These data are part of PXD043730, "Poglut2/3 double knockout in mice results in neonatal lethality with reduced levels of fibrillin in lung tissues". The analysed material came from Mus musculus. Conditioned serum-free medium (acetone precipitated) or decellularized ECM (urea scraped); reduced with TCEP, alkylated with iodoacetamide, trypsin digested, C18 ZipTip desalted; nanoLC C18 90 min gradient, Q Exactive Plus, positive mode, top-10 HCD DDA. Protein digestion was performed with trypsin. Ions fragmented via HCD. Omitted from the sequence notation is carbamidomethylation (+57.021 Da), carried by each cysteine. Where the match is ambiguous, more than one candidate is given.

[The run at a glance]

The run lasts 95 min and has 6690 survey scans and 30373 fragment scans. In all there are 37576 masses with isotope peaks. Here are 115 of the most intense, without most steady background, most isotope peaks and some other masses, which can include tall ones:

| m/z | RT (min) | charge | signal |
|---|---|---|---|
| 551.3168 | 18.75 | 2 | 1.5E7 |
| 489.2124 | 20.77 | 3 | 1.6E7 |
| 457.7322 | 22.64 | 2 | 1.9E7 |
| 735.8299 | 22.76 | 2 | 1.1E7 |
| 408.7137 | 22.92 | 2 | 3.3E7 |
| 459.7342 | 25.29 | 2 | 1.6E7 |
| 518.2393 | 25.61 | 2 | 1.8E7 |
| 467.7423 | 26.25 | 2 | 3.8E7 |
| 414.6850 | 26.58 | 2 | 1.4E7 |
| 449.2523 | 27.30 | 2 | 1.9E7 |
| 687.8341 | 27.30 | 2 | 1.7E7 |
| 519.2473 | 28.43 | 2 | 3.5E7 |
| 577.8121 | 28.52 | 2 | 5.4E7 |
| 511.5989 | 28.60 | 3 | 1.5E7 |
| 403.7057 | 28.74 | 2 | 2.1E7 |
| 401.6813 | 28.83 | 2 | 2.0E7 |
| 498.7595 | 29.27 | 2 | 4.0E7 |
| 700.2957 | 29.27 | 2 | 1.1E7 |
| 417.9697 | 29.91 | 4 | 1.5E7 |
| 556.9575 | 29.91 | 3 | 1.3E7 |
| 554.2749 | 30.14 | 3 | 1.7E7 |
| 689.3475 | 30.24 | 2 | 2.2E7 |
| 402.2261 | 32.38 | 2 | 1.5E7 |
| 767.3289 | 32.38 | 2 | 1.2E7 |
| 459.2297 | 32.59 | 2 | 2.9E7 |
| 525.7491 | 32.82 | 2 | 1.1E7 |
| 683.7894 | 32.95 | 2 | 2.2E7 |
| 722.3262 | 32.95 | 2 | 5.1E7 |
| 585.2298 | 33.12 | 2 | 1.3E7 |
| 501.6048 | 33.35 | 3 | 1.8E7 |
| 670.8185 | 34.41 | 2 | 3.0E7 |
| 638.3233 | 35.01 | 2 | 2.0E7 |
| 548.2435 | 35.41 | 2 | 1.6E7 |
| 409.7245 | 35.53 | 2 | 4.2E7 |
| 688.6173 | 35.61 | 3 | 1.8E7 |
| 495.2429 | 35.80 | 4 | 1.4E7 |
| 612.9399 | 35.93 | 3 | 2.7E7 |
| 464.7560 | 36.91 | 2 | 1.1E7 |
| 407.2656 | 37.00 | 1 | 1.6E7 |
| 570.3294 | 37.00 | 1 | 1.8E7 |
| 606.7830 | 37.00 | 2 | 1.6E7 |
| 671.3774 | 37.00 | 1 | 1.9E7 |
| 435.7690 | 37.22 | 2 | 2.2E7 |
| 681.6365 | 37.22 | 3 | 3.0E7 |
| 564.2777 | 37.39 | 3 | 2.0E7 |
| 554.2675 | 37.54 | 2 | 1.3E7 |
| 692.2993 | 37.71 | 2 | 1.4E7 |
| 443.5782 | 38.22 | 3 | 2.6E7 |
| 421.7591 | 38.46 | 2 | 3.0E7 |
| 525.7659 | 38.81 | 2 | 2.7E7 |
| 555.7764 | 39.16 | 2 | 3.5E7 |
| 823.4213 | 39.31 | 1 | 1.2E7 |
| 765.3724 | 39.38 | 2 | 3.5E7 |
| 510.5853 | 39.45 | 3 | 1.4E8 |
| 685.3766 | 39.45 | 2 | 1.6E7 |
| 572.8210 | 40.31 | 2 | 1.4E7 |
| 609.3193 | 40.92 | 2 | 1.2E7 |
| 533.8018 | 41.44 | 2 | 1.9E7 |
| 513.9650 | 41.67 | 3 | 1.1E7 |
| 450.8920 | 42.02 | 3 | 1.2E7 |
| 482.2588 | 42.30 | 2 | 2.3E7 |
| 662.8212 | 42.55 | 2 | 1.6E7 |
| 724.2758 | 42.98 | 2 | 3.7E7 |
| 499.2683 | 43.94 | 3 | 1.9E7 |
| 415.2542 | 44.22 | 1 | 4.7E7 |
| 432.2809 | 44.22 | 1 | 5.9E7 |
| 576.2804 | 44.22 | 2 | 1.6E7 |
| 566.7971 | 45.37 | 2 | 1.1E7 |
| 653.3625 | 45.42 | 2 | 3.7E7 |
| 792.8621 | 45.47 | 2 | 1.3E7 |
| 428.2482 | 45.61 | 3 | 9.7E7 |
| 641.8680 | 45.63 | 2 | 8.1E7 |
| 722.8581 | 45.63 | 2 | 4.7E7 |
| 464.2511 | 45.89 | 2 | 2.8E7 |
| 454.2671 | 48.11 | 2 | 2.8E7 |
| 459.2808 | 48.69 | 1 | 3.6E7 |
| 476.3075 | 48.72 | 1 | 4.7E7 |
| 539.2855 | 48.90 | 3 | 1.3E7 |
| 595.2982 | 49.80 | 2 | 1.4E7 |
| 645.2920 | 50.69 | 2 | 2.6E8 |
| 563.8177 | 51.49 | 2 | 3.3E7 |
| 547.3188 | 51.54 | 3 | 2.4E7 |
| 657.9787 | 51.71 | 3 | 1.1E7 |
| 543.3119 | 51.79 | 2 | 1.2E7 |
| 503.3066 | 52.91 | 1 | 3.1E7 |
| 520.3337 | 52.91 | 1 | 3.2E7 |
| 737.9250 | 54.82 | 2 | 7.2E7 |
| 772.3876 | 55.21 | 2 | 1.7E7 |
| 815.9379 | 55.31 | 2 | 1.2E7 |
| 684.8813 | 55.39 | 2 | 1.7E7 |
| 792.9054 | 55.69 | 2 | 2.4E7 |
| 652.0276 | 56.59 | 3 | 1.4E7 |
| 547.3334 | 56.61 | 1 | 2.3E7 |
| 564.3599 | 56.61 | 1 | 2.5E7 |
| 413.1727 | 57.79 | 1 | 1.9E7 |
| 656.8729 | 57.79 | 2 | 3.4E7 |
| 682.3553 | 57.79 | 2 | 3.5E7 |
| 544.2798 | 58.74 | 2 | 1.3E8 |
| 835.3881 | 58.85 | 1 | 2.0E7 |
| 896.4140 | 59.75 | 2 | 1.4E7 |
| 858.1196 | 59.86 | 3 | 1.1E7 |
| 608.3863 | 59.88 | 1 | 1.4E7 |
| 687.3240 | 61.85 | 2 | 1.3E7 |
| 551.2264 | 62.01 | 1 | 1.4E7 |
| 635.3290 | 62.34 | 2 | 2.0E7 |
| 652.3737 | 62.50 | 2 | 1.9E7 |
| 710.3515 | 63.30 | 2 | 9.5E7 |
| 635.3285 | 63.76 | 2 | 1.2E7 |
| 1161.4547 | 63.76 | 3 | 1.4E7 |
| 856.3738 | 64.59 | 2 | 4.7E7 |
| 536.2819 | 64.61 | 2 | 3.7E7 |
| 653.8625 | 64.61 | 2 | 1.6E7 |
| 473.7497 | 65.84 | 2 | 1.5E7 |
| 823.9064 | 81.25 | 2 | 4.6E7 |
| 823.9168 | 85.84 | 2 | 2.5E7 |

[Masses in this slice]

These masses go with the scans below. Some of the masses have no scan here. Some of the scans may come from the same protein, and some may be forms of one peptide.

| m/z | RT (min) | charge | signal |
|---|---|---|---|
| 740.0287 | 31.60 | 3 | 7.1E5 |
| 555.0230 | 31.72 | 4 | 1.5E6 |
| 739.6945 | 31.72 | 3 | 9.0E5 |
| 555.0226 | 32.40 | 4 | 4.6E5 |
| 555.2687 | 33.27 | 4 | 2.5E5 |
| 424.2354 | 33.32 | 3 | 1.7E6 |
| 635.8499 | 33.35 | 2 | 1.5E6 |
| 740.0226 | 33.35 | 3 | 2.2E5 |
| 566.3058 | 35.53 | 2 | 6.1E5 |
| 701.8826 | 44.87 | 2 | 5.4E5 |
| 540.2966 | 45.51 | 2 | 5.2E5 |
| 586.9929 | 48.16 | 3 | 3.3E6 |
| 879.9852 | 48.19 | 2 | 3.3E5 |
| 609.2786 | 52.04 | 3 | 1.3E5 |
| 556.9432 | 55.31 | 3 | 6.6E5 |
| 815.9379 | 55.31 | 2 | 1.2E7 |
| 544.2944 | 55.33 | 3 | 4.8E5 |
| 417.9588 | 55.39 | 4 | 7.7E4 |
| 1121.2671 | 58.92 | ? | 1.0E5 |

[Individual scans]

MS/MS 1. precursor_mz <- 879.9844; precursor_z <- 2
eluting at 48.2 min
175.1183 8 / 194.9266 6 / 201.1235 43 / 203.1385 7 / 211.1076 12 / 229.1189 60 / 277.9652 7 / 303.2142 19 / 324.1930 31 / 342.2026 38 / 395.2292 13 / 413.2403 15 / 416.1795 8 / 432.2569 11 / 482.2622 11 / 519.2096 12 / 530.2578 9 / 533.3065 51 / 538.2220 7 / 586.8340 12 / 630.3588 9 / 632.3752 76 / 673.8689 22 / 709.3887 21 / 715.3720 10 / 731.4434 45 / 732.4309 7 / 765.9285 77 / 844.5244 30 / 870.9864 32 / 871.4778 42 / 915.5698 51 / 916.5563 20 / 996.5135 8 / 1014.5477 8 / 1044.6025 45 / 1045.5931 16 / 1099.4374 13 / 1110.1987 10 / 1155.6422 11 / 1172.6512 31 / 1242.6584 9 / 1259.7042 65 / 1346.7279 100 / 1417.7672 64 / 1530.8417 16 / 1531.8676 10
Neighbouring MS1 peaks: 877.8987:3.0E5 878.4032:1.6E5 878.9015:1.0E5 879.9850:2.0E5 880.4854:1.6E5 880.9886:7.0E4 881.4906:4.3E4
Candidate sequences:
#1 EVLASSQEALVVTERK [near certain]
Protein: Gremlin-2 (Grem2, O88273)
Ions assigned:
201.12  a2
211.11  b2-H2O
229.12  b2
303.21  y2
324.19  b3-H2O
342.20  b3
395.23  b4-H2O
413.24  b4
416.18  SQEA internal
432.26  y3
482.26  b5-H2O
533.31  y4
586.83  y10++
630.36  y11++
632.38  y5
673.87  y12++
709.39  y13++
715.37  b7
731.44  y6
765.93  y14++
844.52  y7
870.99  precursor-H2O++
871.48  precursor-NH3++
915.57  y8
1044.60  y9
1155.64  y10-NH3
1172.65  y10
1242.66  y11-NH3
1259.70  y11
1346.73  y12
1417.77  y13
1530.84  y14

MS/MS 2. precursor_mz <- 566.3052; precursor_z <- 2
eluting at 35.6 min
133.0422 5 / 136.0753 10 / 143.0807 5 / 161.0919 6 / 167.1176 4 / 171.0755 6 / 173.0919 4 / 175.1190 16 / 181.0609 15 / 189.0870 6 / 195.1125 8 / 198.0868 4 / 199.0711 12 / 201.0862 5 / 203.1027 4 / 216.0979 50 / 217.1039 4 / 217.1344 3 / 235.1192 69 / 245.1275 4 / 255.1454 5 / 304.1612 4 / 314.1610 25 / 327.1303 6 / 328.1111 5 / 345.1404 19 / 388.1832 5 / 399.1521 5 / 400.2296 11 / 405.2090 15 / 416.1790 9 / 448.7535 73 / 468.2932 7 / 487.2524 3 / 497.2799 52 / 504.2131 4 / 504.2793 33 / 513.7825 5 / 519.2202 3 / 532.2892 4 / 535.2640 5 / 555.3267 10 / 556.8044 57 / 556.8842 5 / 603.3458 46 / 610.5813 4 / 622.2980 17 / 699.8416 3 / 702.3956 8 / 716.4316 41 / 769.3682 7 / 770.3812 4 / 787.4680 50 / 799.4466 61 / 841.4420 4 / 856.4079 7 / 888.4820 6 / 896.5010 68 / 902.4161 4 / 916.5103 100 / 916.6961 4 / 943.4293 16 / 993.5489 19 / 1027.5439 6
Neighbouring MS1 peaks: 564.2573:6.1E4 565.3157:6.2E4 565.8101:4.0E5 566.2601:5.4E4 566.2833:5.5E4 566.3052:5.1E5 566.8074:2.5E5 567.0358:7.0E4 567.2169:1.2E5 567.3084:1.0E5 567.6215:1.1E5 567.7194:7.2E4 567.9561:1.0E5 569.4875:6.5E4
Candidate sequences:
#1 SQEALVVTER [near certain]
Protein: Gremlin-2 (Grem2, O88273)
Ions assigned:
173.09  EA-CO internal
175.12  y1
198.09  b2-H2O
199.07  b2-NH3
201.09  EA internal
216.10  b2
217.10  b2 13C
304.16  y2
327.13  b3-H2O
328.11  b3-NH3
345.14  b3
388.18  y3-NH3
399.15  b4-NH3
405.21  y3
416.18  b4
487.25  y4-NH3
504.28  y4
513.78  y9-H2O++
603.35  y5
716.43  y6
787.47  y7
916.51  y8
1027.54  y9-NH3

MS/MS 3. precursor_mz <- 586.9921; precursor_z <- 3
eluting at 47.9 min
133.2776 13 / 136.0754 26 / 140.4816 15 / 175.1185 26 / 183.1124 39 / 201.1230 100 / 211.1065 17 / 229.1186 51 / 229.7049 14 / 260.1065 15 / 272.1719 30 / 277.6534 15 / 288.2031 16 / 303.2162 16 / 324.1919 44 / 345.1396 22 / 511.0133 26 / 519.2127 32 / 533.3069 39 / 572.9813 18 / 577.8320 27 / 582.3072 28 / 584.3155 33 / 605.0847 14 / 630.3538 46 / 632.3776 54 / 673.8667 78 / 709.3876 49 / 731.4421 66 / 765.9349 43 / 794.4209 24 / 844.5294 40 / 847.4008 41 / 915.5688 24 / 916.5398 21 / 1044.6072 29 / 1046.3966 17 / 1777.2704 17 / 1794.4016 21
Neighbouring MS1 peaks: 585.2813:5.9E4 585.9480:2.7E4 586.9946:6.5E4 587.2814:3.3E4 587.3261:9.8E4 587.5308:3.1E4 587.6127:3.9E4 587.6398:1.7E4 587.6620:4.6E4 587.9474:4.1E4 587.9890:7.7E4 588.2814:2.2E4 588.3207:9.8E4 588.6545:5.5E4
Same neutral mass as scan 1, at another charge and at about the same time. Recurring here: scan 1's y6, y7, y8, y9, y11++, y12++, y13++ and y14++.
Candidate sequences:
#1 EVLASSQEALVVTERK [near certain]
Protein: Gremlin-2 (Grem2, O88273)
Ions assigned:
201.12  a2
211.11  b2-H2O
229.12  b2
303.22  y2
324.19  b3-H2O
345.14  SQE internal
533.31  y4
577.83  y10-H2O++
630.35  y11++
632.38  y5
673.87  y12++
709.39  y13++
731.44  y6
765.93  y14++
844.53  y7
915.57  y8
1044.61  y9

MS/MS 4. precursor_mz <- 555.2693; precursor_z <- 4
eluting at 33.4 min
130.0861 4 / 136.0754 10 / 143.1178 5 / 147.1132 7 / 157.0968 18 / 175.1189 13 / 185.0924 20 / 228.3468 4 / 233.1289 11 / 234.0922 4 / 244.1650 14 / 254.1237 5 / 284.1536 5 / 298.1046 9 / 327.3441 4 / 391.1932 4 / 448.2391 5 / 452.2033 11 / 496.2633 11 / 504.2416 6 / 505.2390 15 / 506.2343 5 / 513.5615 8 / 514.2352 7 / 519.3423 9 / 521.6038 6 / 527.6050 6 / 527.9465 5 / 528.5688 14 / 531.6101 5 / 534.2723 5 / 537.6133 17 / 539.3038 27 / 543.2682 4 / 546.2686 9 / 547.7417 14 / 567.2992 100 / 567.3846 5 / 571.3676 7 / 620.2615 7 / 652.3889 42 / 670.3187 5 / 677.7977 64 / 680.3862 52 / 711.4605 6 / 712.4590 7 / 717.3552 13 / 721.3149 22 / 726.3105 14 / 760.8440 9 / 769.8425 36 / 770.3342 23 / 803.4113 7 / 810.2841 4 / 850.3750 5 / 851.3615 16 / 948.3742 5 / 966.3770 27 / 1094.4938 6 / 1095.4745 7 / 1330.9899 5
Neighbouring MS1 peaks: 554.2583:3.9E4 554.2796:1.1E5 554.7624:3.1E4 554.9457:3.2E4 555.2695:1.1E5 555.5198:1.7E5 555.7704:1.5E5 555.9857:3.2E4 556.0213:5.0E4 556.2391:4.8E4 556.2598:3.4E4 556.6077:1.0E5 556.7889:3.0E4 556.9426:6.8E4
Candidate sequences:
#1 NRPAGAIPSPYKDGSSN(deam)NSER [very likely]
#2 NRPAGAIPSPYKDGSSNN(deam)SER [long shot]
Same sequence; the site is what is uncertain.
Protein: Gremlin-2 (Grem2, O88273)
Ions assigned (top candidate):
136.08  immonium Y
157.10  PS-CO internal
175.12  y1
185.09  PS internal
254.12  b2-NH3
284.15  b6++
391.19  y3
452.20  y12+++
496.26  b5
505.24  y4
513.56  y14+++
539.30  a6
547.74  y10++
567.30  b6
620.26  y5
652.39  a7
677.80  y12++
680.39  b7
721.31  y13++
760.84  y14-H2O++
769.84  y14++
851.36  y8
948.37  y9-H2O
966.38  y9

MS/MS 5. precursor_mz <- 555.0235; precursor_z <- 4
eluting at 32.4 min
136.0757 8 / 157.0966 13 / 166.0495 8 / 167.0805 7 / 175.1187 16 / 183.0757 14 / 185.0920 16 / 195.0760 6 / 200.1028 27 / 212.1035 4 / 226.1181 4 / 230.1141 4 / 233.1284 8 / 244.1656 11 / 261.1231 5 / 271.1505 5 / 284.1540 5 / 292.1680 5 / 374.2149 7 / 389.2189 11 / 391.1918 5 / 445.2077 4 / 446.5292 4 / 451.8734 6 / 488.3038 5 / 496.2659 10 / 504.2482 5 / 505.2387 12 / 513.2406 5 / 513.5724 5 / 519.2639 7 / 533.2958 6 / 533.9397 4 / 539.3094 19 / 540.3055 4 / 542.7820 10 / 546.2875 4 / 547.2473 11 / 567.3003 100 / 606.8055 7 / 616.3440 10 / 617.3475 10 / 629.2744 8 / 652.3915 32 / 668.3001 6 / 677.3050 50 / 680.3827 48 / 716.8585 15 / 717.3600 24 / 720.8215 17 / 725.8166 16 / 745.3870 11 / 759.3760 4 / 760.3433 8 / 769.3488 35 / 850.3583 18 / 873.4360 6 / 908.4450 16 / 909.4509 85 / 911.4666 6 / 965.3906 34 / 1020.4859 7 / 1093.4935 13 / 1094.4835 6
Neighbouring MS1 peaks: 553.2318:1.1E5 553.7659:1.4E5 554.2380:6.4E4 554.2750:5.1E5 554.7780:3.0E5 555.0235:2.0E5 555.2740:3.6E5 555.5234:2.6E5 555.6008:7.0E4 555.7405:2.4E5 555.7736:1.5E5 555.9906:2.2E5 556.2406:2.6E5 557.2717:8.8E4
Relative to scan 4, this peptide measures about 0.98 Da lighter. Recurring here: that scan's b5, b6, b6++, b7, y1, y3 and y4. Shifted by that mass, divided by the ion's charge: scan 4's y9 to 965.39, y10++ to 547.25, y12++ to 677.31, y12+++ to 451.87, y13++ to 720.82.
Candidate sequences:
#1 NRPAGAIPSPYKDGSSNNSER [near certain]
Protein: Gremlin-2 (Grem2, O88273)
Ions assigned:
136.08  immonium Y
157.10  PS-CO internal
167.08  PS-H2O internal
175.12  y1
185.09  PS internal
226.12  PAG internal
233.13  PY-CO internal
261.12  PY internal
271.15  b2
284.15  b6++
292.17  YK internal
389.22  b8++
391.19  y3
445.21  PSPY internal
451.87  y12+++
496.27  b5
504.25  PYKD internal
505.24  y4
513.24  y14+++
513.57  y14+++ 13C
547.25  y10++
567.30  b6
652.39  a7
668.30  y12-H2O++
677.31  y12++
680.38  b7
720.82  y13++
760.34  y14-H2O++
769.35  y14++
850.36  y8
965.39  y9
1093.49  y10
Likely interfering peptide: AQYEEIAQR [z=2] - b2 200.10, y3 374.21, y5 616.34, y6 745.39, y7 908.45

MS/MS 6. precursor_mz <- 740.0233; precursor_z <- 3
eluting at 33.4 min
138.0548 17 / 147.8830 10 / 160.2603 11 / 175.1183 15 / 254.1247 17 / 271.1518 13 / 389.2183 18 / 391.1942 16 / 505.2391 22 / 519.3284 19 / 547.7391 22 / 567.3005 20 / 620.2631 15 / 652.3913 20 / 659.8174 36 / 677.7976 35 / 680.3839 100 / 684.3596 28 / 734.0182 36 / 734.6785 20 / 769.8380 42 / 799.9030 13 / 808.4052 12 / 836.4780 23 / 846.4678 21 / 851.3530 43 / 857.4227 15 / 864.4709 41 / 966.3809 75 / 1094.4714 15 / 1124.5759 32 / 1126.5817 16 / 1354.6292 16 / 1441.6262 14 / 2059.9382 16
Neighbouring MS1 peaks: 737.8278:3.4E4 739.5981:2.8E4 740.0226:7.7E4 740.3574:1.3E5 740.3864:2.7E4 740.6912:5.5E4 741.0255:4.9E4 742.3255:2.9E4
The same neutral mass as scan 4, at another charge and at about the same time. Shared peaks include scan 4's y3, y4, y5, y8, y9, y10++, y12++ and y14++.
Candidate sequences:
#1 NRPAGAIPSPYKDGSSN(deam)NSER [very likely]
#2 NRPAGAIPSPYKDGSSNN(deam)SER [long shot]
Same sequence; the site is what is uncertain.
Protein: Gremlin-2 (Grem2, O88273)
Ions assigned (top candidate):
175.12  y1
254.12  b2-NH3
271.15  b2
389.22  b8++
391.19  y3
505.24  y4
547.74  y10++
567.30  b6
620.26  y5
652.39  a7
677.80  y12++
680.38  b7
684.36  b13++
734.02  precursor-H2O+++
769.84  y14++
799.90  b16++
836.48  a9
846.47  b9-H2O
851.35  y8
857.42  b17++
864.47  b9
966.38  y9
1094.47  y10
1124.58  b11
1441.63  y13

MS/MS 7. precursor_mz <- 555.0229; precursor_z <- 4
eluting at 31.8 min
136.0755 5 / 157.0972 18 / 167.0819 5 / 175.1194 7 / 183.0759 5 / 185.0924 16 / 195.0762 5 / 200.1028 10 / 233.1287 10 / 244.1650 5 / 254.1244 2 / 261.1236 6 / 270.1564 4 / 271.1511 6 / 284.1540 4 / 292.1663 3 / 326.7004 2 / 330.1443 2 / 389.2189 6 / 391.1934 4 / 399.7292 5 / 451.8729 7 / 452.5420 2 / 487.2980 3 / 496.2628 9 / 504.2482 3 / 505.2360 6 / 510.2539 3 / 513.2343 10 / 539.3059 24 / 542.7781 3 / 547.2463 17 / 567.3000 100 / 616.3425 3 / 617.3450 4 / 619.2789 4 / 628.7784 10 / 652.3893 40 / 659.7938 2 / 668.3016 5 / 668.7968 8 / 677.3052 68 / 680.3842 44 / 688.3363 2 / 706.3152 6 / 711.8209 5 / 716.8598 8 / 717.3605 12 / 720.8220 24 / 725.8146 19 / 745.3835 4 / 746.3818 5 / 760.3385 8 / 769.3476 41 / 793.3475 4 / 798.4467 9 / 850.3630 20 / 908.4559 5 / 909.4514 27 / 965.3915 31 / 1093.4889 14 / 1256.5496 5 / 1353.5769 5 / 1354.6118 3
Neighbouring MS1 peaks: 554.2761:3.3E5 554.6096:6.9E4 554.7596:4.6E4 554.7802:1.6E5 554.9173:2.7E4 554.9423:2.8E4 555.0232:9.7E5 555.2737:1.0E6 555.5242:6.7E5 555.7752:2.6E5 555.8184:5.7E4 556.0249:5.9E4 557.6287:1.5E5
Same precursor as scan 5. The peaks in common include scan 5's y9, y10, y10++, y12++, y12+++, y13++, y14++ and y14+++.
Candidate sequences:
#1 NRPAGAIPSPYKDGSSNNSER [near certain]
Protein: Gremlin-2 (Grem2, O88273)
Ions assigned:
136.08  immonium Y
157.10  PS-CO internal
167.08  PS-H2O internal
175.12  y1
185.09  PS internal
200.10  AGA internal
233.13  PY-CO internal
254.12  b2-NH3
261.12  PY internal
271.15  b2
284.15  b6++
292.17  YK internal
389.22  b8++
391.19  y3
451.87  y12+++
496.26  b5
504.25  PYKD internal
505.24  y4
513.23  y14+++
539.31  a6
547.25  y10++
567.30  b6
619.28  y5
628.78  y11++
652.39  a7
668.30  y12-H2O++
668.80  y12-NH3++
677.31  y12++
680.38  b7
706.32  y6
711.82  y13-H2O++
720.82  y13++
760.34  y14-H2O++
769.35  y14++
793.35  y7
850.36  y8
965.39  y9
1093.49  y10
1256.55  y11

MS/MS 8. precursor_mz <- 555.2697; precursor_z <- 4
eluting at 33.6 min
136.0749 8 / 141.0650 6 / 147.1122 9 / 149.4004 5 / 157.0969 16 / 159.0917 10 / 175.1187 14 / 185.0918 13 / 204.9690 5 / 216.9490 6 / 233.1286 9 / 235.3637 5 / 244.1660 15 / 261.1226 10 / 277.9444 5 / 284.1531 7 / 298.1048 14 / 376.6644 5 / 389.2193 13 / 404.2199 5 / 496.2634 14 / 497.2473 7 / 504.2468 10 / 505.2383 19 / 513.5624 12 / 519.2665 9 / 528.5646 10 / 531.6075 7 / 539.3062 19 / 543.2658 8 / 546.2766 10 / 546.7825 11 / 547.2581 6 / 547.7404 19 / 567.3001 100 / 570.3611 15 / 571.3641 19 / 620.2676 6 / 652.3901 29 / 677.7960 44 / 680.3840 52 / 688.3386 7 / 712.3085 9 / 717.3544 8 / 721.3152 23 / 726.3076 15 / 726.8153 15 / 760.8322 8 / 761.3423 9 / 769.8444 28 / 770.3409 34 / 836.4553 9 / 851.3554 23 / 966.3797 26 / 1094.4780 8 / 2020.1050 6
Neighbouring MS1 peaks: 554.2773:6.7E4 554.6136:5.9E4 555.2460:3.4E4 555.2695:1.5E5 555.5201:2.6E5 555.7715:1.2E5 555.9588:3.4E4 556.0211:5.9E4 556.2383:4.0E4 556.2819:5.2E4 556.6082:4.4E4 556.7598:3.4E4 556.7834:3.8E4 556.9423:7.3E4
The same precursor as scan 4 and at about the same time. Recurring here: that scan's y5, y8, y9, y10++, y12++, y13++, y14++ and y14+++.
Candidate sequences:
#1 NRPAGAIPSPYKDGSSN(deam)NSER [very likely]
Protein: Gremlin-2 (Grem2, O88273)
Ions assigned:
136.07  immonium Y
157.10  PS-CO internal
175.12  y1
185.09  PS internal
233.13  PY-CO internal
261.12  PY internal
284.15  b6++
389.22  b8++
496.26  b5
504.25  PYKD internal
505.24  y4
513.56  y14+++
539.31  a6
547.74  y10++
567.30  b6
620.27  y5
652.39  a7
677.80  y12++
680.38  b7
712.31  y13-H2O++
721.32  y13++
760.83  y14-H2O++
769.84  y14++
770.34  y14++ 13C
851.36  y8
966.38  y9
1094.48  y10

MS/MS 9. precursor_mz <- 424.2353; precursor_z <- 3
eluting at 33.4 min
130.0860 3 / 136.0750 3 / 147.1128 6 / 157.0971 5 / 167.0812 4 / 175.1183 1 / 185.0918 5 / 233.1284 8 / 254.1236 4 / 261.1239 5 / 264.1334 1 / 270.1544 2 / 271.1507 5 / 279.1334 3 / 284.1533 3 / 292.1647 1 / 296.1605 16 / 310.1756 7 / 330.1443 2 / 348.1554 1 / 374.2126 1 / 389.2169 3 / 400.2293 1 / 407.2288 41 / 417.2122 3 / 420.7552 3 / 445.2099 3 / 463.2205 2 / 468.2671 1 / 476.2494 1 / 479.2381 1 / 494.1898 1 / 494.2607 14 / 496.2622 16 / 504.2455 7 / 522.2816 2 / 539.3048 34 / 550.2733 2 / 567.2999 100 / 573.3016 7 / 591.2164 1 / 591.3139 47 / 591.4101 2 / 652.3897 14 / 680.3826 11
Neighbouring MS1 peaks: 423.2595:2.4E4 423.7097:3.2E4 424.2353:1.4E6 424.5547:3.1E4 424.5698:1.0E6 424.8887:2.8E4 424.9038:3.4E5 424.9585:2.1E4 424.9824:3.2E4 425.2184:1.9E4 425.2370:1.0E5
Compared with scan 7, the neutral mass is about 946.38 Da lighter. The peaks in common include that scan's b2, b5, b6, b6++ and b7. Shifted by that mass, divided by the ion's charge: that scan's y10 to 147.11 (y1 here), y11 to 310.18 (y2 here), y14++ to 296.16 (y5++ here).
Candidate sequences:
#1 NRPAGAIPSPYK [near certain]
Protein: Gremlin-2 (Grem2, O88273)
Ions assigned:
130.09  y1-NH3
136.08  immonium Y
147.11  y1
157.10  PS-CO internal
167.08  PS-H2O internal
185.09  PS internal
233.13  PY-CO internal
254.12  b2-NH3
261.12  PY internal
271.15  b2
284.15  b6++
292.16  y2-H2O
296.16  y5++
310.18  y2
330.14  SPY-H2O internal
348.16  SPY internal
389.22  y3-H2O
407.23  y3
445.21  PSPY internal
468.27  a5
476.25  y4-H2O
479.24  b5-NH3
494.26  y4
496.26  b5
539.30  a6
550.27  b6-NH3
567.30  b6
573.30  y5-H2O
591.31  y5
652.39  a7
680.38  b7

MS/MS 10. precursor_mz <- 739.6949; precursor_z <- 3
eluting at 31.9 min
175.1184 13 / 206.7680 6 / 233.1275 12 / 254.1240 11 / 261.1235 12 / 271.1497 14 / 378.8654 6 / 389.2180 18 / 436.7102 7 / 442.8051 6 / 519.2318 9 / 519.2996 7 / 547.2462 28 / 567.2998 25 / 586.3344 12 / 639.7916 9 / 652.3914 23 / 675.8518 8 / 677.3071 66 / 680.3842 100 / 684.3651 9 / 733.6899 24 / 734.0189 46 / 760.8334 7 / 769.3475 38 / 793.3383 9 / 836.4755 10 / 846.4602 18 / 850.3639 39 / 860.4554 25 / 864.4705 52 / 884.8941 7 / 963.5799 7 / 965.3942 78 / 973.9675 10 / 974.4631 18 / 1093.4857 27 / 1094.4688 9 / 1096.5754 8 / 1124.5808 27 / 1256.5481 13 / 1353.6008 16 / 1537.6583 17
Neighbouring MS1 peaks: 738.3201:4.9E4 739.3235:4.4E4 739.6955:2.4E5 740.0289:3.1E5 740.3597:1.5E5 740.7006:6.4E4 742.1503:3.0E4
Same neutral mass as scan 7, in a different charge state and at about the same time. Recurring here: scan 7's y7, y8, y9, y10, y10++, y11, y12++ and y14++.
Candidate sequences:
#1 NRPAGAIPSPYKDGSSNNSER [near certain]
Protein: Gremlin-2 (Grem2, O88273)
Ions assigned:
175.12  y1
233.13  PY-CO internal
254.12  b2-NH3
261.12  PY internal
271.15  b2
389.22  b8++
547.25  y10++
567.30  b6
652.39  a7
675.85  b13-NH3++
677.31  y12++
680.38  b7
684.37  b13++
733.69  precursor-H2O+++
734.02  precursor-NH3+++
760.83  y14-NH3++
769.35  y14++
793.34  y7
836.48  a9
846.46  b9-H2O
850.36  y8
864.47  b9
965.39  y9
973.97  y19++
974.46  y19++ 13C
1093.49  y10
1124.58  b11
1256.55  y11
1353.60  y12

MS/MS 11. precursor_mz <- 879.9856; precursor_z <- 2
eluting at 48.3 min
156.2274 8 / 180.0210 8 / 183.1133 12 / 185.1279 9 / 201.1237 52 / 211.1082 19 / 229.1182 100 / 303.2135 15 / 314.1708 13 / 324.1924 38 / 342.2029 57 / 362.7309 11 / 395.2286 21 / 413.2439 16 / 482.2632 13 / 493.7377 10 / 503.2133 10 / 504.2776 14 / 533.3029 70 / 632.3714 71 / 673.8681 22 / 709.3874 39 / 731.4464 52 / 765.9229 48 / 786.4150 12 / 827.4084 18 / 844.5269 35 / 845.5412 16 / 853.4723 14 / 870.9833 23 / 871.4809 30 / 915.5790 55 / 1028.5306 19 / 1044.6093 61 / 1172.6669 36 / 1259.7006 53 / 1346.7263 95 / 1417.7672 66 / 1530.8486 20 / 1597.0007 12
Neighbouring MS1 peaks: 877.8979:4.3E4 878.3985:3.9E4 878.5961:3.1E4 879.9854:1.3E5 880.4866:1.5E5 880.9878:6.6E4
The same neutral mass as scan 3, in a different charge state and at about the same time. Shared peaks include that scan's y4, y5, y6, y7, y9, y12++, y13++ and y14++.
Candidate sequences:
#1 EVLASSQEALVVTERK [near certain]
Protein: Gremlin-2 (Grem2, O88273)
Ions assigned:
185.13  LA internal
201.12  a2
211.11  b2-H2O
229.12  b2
303.21  y2
314.17  EAL internal
324.19  b3-H2O
342.20  b3
395.23  b4-H2O
413.24  b4
482.26  b5-H2O
533.30  y4
632.37  y5
673.87  y12++
709.39  y13++
731.45  y6
765.92  y14++
844.53  y7
870.98  precursor-H2O++
871.48  precursor-NH3++
1028.53  b10
1044.61  y9
1172.67  y10
1259.70  y11
1346.73  y12
1417.77  y13
1530.85  y14

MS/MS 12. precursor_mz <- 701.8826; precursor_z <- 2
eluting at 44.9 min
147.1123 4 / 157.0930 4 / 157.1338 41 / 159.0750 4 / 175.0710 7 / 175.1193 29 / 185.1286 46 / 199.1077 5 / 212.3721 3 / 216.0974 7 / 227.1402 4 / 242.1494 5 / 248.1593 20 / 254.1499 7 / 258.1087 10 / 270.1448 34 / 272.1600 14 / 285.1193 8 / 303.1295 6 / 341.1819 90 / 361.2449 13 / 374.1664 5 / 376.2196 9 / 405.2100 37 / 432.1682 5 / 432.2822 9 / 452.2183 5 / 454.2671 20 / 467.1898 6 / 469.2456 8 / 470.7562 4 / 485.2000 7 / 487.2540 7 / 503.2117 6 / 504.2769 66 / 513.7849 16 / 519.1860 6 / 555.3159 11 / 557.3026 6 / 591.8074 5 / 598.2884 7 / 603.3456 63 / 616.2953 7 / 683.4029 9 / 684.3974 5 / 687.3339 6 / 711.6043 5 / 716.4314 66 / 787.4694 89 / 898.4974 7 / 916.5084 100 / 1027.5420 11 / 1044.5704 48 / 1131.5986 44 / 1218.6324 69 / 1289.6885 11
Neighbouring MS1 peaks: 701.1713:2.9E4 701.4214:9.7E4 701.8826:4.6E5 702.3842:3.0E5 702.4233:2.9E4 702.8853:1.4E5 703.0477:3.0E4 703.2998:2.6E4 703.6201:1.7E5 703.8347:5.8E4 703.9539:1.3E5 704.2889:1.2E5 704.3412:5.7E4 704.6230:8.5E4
Compared with scan 2, this peptide measures about 271.15 Da heavier. Recurring here: that scan's y1, y3, y4, y5, y6, y7 and y8. Shifted by that mass: that scan's b2 to 487.25 (b5 here), b3 to 616.30 (b6 here), b4 to 687.33 (b7 here).
Candidate sequences:
#1 LASSQEALVVTER [near certain]
Protein: Gremlin-2 (Grem2, O88273)
Ions assigned:
157.13  a2
159.08  AS internal
175.07  SS internal
175.12  y1
185.13  b2
216.10  SQ internal
254.15  b3-H2O
258.11  QE internal
272.16  b3
285.12  SSQ-H2O internal
303.13  SSQ internal
341.18  b4-H2O
374.17  ASSQ internal
405.21  y3
469.25  b5-H2O
487.25  b5
504.28  y4
513.78  y9-H2O++
557.30  y10-H2O++
598.29  b6-H2O
603.35  y5
616.30  b6
687.33  b7
716.43  y6
787.47  y7
898.50  y8-H2O
916.51  y8
1027.54  y9-NH3
1044.57  y9
1131.60  y10
1218.63  y11
1289.69  y12

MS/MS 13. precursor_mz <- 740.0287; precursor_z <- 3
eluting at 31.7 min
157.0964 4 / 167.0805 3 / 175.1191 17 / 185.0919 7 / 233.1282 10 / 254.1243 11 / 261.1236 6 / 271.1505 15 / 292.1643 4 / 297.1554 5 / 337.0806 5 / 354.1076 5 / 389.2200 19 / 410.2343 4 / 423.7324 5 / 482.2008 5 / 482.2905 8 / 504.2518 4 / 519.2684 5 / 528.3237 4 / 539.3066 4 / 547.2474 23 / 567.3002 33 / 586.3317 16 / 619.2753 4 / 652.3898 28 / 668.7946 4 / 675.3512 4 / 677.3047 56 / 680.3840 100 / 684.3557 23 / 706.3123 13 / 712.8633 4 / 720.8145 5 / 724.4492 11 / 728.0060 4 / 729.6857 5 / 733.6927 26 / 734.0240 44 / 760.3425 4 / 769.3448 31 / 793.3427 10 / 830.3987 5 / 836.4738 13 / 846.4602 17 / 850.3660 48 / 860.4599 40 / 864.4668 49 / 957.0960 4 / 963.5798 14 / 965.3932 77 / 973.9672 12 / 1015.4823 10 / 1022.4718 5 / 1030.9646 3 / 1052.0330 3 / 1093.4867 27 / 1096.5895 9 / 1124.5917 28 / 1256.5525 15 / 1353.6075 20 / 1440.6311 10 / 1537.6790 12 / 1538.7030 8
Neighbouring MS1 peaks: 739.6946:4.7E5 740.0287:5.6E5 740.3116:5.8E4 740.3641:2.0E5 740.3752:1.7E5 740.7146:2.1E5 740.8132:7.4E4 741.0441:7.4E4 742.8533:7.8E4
Candidate sequences:
#1 NRPAGAIPSPYKDGSSNNSER isolated at M+1 [near certain]
Protein: Gremlin-2 (Grem2, O88273)
Ions assigned:
157.10  PS-CO internal
167.08  PS-H2O internal
175.12  y1
185.09  PS internal
233.13  PY-CO internal
254.12  b2-NH3
261.12  PY internal
271.15  b2
292.16  YK internal
297.16  PAGA internal
389.22  b8++
423.73  b9-H2O++
539.31  a6
547.25  y10++
567.30  b6
619.28  y5
652.39  a7
668.79  y12-NH3++
675.35  b13-H2O++
677.30  y12++
680.38  b7
684.36  b13++
706.31  y6
712.86  b14++
720.81  y13++
733.69  precursor-H2O+++
734.02  precursor-NH3+++
760.34  y14-H2O++
769.34  y14++
793.34  y7
836.47  a9
846.46  b9-H2O
850.37  y8
864.47  b9
965.39  y9
973.97  y19++
1093.49  y10
1096.59  a11
1124.59  b11
1256.55  y11
1353.61  y12
1440.63  y13
1537.68  y14

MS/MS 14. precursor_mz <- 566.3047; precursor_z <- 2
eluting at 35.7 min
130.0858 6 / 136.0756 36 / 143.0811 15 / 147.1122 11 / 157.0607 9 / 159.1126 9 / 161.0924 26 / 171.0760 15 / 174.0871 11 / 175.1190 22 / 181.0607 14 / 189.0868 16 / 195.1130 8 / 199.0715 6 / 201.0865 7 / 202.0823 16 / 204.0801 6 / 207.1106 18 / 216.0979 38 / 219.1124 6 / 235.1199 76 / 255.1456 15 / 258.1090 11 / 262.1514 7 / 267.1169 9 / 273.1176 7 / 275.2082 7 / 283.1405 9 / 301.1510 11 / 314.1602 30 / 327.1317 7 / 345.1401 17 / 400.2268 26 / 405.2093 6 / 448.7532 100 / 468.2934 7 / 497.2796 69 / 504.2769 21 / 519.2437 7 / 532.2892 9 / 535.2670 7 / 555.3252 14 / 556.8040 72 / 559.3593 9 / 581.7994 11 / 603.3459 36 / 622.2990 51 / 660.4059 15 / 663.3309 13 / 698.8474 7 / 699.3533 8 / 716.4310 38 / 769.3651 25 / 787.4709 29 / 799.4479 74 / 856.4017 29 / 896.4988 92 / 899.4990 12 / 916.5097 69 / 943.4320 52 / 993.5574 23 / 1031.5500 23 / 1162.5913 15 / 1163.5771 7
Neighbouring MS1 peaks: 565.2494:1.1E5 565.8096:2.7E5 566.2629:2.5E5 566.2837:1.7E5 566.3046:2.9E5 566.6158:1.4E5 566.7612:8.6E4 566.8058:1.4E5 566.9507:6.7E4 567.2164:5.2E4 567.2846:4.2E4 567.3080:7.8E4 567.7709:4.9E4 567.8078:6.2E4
The same precursor as scan 2 and at about the same time. The peaks in common include that scan's b3, y1, y3, y4, y5, y6, y7 and y8.
Candidate sequences:
#1 SQEALVVTER [near certain]
Protein: Gremlin-2 (Grem2, O88273)
Ions assigned:
175.12  y1
199.07  b2-NH3
216.10  b2
327.13  b3-H2O
345.14  b3
405.21  y3
504.28  y4
603.35  y5
716.43  y6
787.47  y7
916.51  y8

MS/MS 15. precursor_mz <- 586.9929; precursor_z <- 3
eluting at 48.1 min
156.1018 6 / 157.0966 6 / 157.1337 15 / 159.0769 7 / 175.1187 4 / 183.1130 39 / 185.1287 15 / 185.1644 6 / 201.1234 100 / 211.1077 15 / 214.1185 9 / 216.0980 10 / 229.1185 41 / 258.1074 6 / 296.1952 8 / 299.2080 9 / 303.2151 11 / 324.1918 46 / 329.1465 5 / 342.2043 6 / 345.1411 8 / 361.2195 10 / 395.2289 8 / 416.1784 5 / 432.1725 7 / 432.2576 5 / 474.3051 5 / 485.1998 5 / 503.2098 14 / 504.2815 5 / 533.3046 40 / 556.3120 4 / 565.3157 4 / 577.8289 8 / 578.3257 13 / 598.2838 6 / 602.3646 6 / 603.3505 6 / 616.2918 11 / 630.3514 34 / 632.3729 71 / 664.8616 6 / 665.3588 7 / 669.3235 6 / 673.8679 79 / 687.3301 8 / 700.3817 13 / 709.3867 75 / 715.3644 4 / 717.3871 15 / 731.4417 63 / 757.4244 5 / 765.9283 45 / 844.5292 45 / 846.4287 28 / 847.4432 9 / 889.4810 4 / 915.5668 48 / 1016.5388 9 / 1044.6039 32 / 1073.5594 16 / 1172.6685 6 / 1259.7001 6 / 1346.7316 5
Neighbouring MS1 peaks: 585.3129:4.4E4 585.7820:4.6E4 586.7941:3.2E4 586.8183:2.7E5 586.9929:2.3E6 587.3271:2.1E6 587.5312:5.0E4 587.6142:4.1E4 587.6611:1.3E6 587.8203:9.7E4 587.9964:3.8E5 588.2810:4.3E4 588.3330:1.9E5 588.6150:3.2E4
The same neutral mass as scan 11, at another charge and at about the same time. The peaks in common include scan 11's y7, y9, y10, y11, y12, y12++, y13++ and y14++.
Candidate sequences:
#1 EVLASSQEALVVTERK [near certain]
Protein: Gremlin-2 (Grem2, O88273)
Ions assigned:
157.13  LA-CO internal
159.08  AS internal
185.13  LA internal
201.12  a2
211.11  b2-H2O
216.10  SQ internal
229.12  b2
258.11  QE internal
303.22  y2
324.19  b3-H2O
329.15  QEA internal
342.20  b3
345.14  SQE internal
395.23  b4-H2O
416.18  SQEA internal
432.17  SSQE internal
432.26  y3
533.30  y4
577.83  y10-H2O++
578.33  y10-NH3++
630.35  y11++
632.37  y5
664.86  y12-H2O++
665.36  y12-NH3++
673.87  y12++
700.38  y13-H2O++
709.39  y13++
715.36  b7
731.44  y6
765.93  y14++
844.53  y7
915.57  y8
1044.60  y9
1172.67  y10
1259.70  y11
1346.73  y12
Likely interfering peptide: VGGLEDQLSVR [z=2] - b2 157.10, y1 175.12, b3 214.12, y3 361.22, y4 474.31, y5 602.36, y6 717.39, y7 846.43, y9 1016.54, y10 1073.56

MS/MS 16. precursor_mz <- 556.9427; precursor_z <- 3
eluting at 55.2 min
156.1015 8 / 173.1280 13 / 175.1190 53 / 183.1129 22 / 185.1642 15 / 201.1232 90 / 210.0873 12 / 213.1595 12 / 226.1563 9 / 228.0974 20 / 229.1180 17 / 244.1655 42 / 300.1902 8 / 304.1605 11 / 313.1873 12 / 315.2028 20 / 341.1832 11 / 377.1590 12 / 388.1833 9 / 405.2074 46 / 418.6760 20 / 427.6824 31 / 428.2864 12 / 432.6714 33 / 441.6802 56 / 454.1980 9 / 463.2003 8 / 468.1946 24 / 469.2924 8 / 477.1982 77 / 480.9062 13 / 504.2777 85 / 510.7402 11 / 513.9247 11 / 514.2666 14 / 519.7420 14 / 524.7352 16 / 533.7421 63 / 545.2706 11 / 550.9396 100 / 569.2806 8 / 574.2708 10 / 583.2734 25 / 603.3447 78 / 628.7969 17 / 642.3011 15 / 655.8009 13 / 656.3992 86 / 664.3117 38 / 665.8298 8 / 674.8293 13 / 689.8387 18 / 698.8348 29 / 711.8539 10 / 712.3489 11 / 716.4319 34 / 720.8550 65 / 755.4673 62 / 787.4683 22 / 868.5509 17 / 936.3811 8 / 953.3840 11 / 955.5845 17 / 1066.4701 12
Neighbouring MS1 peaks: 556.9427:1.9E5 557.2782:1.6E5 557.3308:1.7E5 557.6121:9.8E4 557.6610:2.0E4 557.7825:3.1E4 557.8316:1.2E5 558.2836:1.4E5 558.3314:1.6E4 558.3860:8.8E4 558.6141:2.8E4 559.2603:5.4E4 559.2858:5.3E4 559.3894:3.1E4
Relative to scan 1, the neutral mass is about 90.15 Da lighter. The peaks in common include that scan's b2. Shifted by that mass, divided by the ion's charge: scan 1's y12++ to 628.80 (y11++ here), y13++ to 664.31 (y12++ here), y14++ to 720.86 (y13++ here).
Candidate sequences:
#1 EVLASSQEALVVTER with a calcium ion in place of two protons (+37.947 Da) (unlocalised) [very likely]
Protein: Gremlin-2 (Grem2, O88273)
Ions assigned:
175.12  y1
185.16  VL-CO internal
201.12  a2
213.16  VL internal
229.12  b2
300.19  VVT internal
304.16  y2
388.18  y3-NH3
405.21  y3
480.91  y13+++
504.28  y4
513.92  y14+++
550.94  precursor-H2O+++
603.34  y5
628.80  y11++
655.80  y12-NH3++
664.31  y12++
711.85  y13-H2O++
712.35  y13-NH3++
716.43  y6
720.86  y13++
787.47  y7
953.38  b9
1066.47  b10

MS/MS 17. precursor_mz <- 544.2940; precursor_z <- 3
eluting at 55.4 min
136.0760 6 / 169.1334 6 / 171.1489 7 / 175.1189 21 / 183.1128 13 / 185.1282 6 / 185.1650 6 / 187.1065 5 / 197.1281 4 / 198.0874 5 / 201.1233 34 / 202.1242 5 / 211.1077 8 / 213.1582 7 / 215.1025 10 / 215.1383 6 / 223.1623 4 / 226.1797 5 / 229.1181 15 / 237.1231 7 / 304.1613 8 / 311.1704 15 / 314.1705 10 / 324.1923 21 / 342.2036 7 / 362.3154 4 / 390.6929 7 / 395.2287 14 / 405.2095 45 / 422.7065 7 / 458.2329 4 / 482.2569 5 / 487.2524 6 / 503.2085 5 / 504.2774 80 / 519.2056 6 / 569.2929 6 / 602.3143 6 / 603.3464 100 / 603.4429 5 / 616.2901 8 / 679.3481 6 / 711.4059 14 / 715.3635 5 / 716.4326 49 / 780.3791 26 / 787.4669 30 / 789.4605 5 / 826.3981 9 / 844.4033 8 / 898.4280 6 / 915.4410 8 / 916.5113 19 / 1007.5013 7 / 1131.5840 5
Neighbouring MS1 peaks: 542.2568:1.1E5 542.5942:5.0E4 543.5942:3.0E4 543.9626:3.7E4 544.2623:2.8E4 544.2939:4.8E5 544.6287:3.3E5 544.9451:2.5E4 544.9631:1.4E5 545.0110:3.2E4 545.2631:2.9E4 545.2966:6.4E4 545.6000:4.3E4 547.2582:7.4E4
Against scan 16, this peptide measures about 37.95 Da lighter. Recurring here: that scan's b2, y1, y2, y3, y4, y5, y6 and y7. Moved by the same mass: that scan's b9 to 915.44.
Candidate sequences:
#1 EVLASSQEALVVTER [near certain]
Protein: Gremlin-2 (Grem2, O88273)
Ions assigned:
175.12  y1
185.13  LA internal
185.17  VL-CO internal
201.12  a2
202.12  a2 13C
211.11  b2-H2O
213.16  VL internal
229.12  b2
304.16  y2
314.17  EAL internal
324.19  b3-H2O
342.20  b3
395.23  b4-H2O
405.21  y3
482.26  b5-H2O
487.25  y4-NH3
504.28  y4
569.29  b6-H2O
603.35  y5
715.36  b7
716.43  y6
787.47  y7
826.40  b8-H2O
844.40  b8
915.44  b9
916.51  y8

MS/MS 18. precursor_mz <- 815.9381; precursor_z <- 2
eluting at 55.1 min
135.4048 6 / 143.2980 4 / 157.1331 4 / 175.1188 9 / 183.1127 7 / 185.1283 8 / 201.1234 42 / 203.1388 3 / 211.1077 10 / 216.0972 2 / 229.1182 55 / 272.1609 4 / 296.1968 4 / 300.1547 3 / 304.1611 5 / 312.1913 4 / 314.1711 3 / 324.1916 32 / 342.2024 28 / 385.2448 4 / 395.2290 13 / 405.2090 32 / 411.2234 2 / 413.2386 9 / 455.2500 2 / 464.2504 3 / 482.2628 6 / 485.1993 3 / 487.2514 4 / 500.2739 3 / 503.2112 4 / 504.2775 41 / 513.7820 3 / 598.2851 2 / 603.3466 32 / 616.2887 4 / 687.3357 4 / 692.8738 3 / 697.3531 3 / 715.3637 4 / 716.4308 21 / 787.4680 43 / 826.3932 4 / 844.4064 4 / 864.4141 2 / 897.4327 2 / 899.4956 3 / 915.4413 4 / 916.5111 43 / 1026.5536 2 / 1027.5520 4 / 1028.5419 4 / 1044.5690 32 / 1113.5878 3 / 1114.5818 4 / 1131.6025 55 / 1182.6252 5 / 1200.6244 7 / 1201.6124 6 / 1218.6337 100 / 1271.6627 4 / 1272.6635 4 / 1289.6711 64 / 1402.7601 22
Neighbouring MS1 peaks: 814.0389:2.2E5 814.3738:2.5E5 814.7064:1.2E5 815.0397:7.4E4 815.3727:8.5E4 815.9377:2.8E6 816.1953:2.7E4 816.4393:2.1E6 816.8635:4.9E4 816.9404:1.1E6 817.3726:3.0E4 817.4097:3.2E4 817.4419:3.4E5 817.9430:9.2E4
Same neutral mass as scan 17, at another charge and at about the same time. Recurring here: that scan's y1, y2, y3, y4, y5, y6, y7 and y8.
Candidate sequences:
#1 EVLASSQEALVVTER [near certain]
Protein: Gremlin-2 (Grem2, O88273)
Ions assigned:
157.13  LA-CO internal
175.12  y1
185.13  LA internal
201.12  a2
211.11  b2-H2O
216.10  SQ internal
229.12  b2
272.16  LAS internal
304.16  y2
314.17  EAL internal
324.19  b3-H2O
342.20  b3
385.24  a4
395.23  b4-H2O
405.21  y3
413.24  b4
482.26  b5-H2O
487.25  y4-NH3
500.27  b5
504.28  y4
513.78  y9-H2O++
603.35  y5
692.87  y13-H2O++
697.35  b7-H2O
715.36  b7
716.43  y6
787.47  y7
826.39  b8-H2O
844.41  b8
897.43  b9-H2O
915.44  b9
916.51  y8
1026.55  y9-H2O
1027.55  y9-NH3
1044.57  y9
1113.59  y10-H2O
1114.58  y10-NH3
1131.60  y10
1200.62  y11-H2O
1201.61  y11-NH3
1218.63  y11
1271.66  y12-H2O
1272.66  y12-H2O 13C
1289.67  y12
1402.76  y13

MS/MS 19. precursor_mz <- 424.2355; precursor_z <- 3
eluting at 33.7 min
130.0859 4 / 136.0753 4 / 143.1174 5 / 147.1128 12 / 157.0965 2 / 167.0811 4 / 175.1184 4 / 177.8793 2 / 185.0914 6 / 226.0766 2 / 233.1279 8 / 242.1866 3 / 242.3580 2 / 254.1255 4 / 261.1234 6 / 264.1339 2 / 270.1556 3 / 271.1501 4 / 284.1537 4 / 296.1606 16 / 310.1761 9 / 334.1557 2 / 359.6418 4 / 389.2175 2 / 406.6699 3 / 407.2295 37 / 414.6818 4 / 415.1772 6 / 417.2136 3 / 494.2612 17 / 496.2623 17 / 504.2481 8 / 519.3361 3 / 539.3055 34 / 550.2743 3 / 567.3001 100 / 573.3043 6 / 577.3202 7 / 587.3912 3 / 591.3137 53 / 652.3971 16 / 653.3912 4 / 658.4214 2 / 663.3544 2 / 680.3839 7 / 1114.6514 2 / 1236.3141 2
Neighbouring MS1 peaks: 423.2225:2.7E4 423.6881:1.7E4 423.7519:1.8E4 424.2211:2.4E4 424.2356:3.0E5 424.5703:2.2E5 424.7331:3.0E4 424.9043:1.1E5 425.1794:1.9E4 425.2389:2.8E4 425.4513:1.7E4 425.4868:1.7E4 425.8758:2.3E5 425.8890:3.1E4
Same precursor as scan 9 and at about the same time. Shared peaks include scan 9's b6++, b7, y1, y2, y3, y4, y5 and y5++.
Candidate sequences:
#1 NRPAGAIPSPYK [near certain]
Protein: Gremlin-2 (Grem2, O88273)
Ions assigned:
130.09  y1-NH3
136.08  immonium Y
147.11  y1
157.10  PS-CO internal
167.08  PS-H2O internal
185.09  PS internal
233.13  PY-CO internal
254.13  b2-NH3
261.12  PY internal
271.15  b2
284.15  b6++
296.16  y5++
310.18  y2
389.22  b8++
407.23  y3
494.26  y4
496.26  b5
539.31  a6
550.27  b6-NH3
567.30  b6
573.30  y5-H2O
591.31  y5
663.35  b7-NH3
680.38  b7

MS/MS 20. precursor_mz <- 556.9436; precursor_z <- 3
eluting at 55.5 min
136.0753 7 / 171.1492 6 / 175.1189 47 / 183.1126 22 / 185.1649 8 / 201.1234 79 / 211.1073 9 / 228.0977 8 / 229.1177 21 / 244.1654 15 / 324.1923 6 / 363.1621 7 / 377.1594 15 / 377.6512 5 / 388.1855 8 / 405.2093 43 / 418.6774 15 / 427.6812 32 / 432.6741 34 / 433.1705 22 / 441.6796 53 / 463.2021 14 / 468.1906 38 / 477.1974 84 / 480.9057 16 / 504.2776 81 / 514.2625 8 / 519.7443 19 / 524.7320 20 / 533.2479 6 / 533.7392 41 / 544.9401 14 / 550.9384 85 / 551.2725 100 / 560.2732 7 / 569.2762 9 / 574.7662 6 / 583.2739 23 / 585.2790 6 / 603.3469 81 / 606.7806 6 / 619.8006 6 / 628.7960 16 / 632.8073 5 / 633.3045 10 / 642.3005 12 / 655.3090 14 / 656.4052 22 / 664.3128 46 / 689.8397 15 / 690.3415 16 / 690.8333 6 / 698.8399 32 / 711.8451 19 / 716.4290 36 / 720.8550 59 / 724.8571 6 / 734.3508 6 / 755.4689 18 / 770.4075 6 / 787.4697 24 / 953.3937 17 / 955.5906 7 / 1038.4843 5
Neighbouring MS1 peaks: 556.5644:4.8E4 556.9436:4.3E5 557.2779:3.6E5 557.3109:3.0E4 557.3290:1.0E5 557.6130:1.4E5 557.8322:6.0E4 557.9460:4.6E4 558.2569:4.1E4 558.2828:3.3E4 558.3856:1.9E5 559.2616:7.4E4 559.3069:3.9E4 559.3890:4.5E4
Same precursor as scan 16 and at about the same time. The peaks in common include that scan's y4, y5, y6, y7, y11++, y12++, y13++ and y13+++.
Candidate sequences:
#1 EVLASSQEALVVTER + a calcium ion in place of two protons (+37.947 Da) (site open) [very likely]
Protein: Gremlin-2 (Grem2, O88273)
Ions assigned:
175.12  y1
201.12  a2
211.11  b2-H2O
229.12  b2
324.19  b3-H2O
388.19  y3-NH3
405.21  y3
480.91  y13+++
504.28  y4
533.25  y9-NH3++
550.94  precursor-H2O+++
551.27  precursor-NH3+++
585.28  y10++
603.35  y5
628.80  y11++
655.31  y12-H2O++
664.31  y12++
711.85  y13-H2O++
716.43  y6
720.86  y13++
787.47  y7
953.39  b9

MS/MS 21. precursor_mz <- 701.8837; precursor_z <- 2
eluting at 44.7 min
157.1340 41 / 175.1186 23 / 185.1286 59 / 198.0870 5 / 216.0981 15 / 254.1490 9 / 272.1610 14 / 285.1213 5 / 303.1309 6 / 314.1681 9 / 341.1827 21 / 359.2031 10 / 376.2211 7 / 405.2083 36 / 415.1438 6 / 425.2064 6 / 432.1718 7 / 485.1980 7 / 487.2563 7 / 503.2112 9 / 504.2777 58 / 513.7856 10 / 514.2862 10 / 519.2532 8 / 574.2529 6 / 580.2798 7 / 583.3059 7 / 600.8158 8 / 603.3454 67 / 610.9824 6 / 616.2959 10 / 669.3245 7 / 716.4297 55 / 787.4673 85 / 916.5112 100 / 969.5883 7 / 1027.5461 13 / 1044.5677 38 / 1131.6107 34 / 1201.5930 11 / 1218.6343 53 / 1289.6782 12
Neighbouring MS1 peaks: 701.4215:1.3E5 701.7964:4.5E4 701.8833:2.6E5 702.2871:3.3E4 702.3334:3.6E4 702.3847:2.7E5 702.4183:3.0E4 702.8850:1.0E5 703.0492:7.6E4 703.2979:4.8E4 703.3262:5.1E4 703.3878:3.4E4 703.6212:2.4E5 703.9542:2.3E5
The same precursor as scan 12 and at about the same time. The peaks in common include that scan's y5, y6, y7, y8, y9, y10, y11 and y12.
Candidate sequences:
#1 LASSQEALVVTER [near certain]
Protein: Gremlin-2 (Grem2, O88273)
Ions assigned:
157.13  a2
175.12  y1
185.13  b2
198.09  SQ-H2O internal
216.10  SQ internal
254.15  b3-H2O
272.16  b3
285.12  SSQ-H2O internal
303.13  SSQ internal
341.18  b4-H2O
405.21  y3
432.17  SSQE internal
487.26  b5
504.28  y4
513.79  y9-H2O++
514.29  y9-H2O++ 13C
600.82  y11-H2O++
603.35  y5
616.30  b6
669.32  b7-H2O
716.43  y6
787.47  y7
916.51  y8
1027.55  y9-NH3
1044.57  y9
1131.61  y10
1218.63  y11
1289.68  y12

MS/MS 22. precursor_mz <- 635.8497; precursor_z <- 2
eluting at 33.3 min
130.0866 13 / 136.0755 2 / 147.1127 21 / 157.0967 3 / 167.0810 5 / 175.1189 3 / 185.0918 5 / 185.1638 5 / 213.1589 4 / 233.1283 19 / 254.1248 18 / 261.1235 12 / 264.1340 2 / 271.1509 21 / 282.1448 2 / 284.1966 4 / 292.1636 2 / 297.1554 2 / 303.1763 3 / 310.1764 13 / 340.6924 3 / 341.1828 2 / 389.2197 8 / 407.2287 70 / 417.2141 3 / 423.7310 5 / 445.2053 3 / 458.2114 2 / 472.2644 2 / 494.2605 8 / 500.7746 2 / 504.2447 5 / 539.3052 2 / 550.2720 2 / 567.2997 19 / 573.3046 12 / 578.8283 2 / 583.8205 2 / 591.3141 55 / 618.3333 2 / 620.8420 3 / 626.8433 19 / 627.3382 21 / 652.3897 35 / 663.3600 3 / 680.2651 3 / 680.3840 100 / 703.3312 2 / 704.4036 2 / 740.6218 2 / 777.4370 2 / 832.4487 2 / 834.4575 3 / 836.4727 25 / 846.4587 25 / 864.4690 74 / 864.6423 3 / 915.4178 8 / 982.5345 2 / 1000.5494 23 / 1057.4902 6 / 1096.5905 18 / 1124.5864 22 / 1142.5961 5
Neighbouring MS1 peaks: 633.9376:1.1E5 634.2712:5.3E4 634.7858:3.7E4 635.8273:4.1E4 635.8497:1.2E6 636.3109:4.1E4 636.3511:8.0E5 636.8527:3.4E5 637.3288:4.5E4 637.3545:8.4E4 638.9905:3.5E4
The same neutral mass as scan 19, at another charge and at about the same time. Shared peaks include scan 19's b6, b7, b8++, y1, y2, y3, y4 and y5.
Candidate sequences:
#1 NRPAGAIPSPYK [near certain]
Protein: Gremlin-2 (Grem2, O88273)
Ions assigned:
130.09  y1-NH3
136.08  immonium Y
147.11  y1
157.10  PS-CO internal
167.08  PS-H2O internal
185.09  PS internal
233.13  PY-CO internal
254.12  b2-NH3
261.12  PY internal
264.13  PSP-H2O internal
271.15  b2
282.14  PSP internal
292.16  y2-H2O
297.16  PAGA internal
310.18  y2
340.69  b7++
389.22  b8++
407.23  y3
423.73  b9-H2O++
445.21  PSPY internal
472.26  b10-H2O++
494.26  y4
500.77  y10++
539.31  a6
550.27  b6-NH3
567.30  b6
573.30  y5-H2O
578.83  y11++
591.31  y5
626.84  precursor-H2O++
627.34  precursor-NH3++
652.39  a7
663.36  b7-NH3
680.38  b7
704.40  y6
777.44  b8
832.45  y8
836.47  a9
846.46  b9-H2O
864.47  b9
982.53  y10-H2O
1000.55  y10
1096.59  a11
1124.59  b11

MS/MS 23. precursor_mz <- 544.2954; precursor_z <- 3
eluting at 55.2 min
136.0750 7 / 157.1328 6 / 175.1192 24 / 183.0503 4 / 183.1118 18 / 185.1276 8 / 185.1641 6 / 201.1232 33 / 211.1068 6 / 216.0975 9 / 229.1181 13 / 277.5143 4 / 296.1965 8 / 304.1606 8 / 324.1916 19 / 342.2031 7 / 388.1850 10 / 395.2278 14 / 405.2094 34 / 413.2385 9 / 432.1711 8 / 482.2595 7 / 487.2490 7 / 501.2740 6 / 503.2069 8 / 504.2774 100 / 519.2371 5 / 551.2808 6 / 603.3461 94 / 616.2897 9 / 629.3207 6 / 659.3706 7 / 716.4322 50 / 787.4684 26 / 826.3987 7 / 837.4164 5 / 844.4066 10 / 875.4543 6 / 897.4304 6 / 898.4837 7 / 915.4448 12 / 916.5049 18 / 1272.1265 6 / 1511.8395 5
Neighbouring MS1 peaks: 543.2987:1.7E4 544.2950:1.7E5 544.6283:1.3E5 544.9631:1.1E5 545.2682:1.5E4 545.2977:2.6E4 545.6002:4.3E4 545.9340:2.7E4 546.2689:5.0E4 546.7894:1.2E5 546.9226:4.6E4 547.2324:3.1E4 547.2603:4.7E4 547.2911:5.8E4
Same neutral mass as scan 18, at another charge and at about the same time. Shared peaks include scan 18's y1, y2, y3, y4, y5, y6, y7 and y8.
Candidate sequences:
#1 EVLASSQEALVVTER [near certain]
Protein: Gremlin-2 (Grem2, O88273)
Ions assigned:
157.13  LA-CO internal
175.12  y1
185.13  LA internal
201.12  a2
211.11  b2-H2O
216.10  SQ internal
229.12  b2
304.16  y2
324.19  b3-H2O
342.20  b3
388.19  y3-NH3
395.23  b4-H2O
405.21  y3
413.24  b4
432.17  SSQE internal
482.26  b5-H2O
487.25  y4-NH3
504.28  y4
603.35  y5
716.43  y6
787.47  y7
826.40  b8-H2O
844.41  b8
897.43  b9-H2O
915.44  b9
916.50  y8

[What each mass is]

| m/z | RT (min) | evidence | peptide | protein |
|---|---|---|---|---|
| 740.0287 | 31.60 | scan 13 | NRPAGAIPSPYKDGSSNNSER isolated at M+1 | Grem2 |
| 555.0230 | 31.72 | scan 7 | NRPAGAIPSPYKDGSSNNSER | Grem2 |
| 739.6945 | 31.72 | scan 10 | NRPAGAIPSPYKDGSSNNSER | Grem2 |
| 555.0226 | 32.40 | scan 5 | NRPAGAIPSPYKDGSSNNSER | Grem2 |
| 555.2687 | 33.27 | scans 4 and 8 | NRPAGAIPSPYKDGSSN(deam)NSER | Grem2 |
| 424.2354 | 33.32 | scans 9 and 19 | NRPAGAIPSPYK | Grem2 |
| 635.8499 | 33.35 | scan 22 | NRPAGAIPSPYK | Grem2 |
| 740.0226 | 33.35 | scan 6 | NRPAGAIPSPYKDGSSN(deam)NSER (site uncertain) | Grem2 |
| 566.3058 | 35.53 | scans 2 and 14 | SQEALVVTER | Grem2 |
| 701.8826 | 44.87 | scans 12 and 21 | LASSQEALVVTER | Grem2 |
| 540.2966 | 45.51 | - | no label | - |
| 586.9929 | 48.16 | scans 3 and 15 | EVLASSQEALVVTERK | Grem2 |
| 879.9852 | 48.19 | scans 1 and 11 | EVLASSQEALVVTERK | Grem2 |
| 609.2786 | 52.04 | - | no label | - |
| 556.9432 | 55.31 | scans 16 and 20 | EVLASSQEALVVTER and a calcium ion in place of two protons (+37.947 Da), position not fixed by the fragments | Grem2 |
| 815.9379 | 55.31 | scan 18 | EVLASSQEALVVTER | Grem2 |
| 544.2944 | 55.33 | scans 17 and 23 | EVLASSQEALVVTER | Grem2 |
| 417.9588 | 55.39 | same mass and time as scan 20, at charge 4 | EVLASSQEALVVTER and a calcium ion in place of two protons (+37.947 Da), position not fixed by the fragments | Grem2 |
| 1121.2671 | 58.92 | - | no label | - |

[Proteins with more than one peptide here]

- Scans 1, 2, 3, 4, 5, 6, 7, 8, 9, 10, 11, 12, 13, 14, 15, 16, 17, 18, 19, 20, 21, 22 and 23: 6 peptides of Gremlin-2 (Grem2, O88273). These scans cover residues 24-44 and 51-66 of its 168 residues.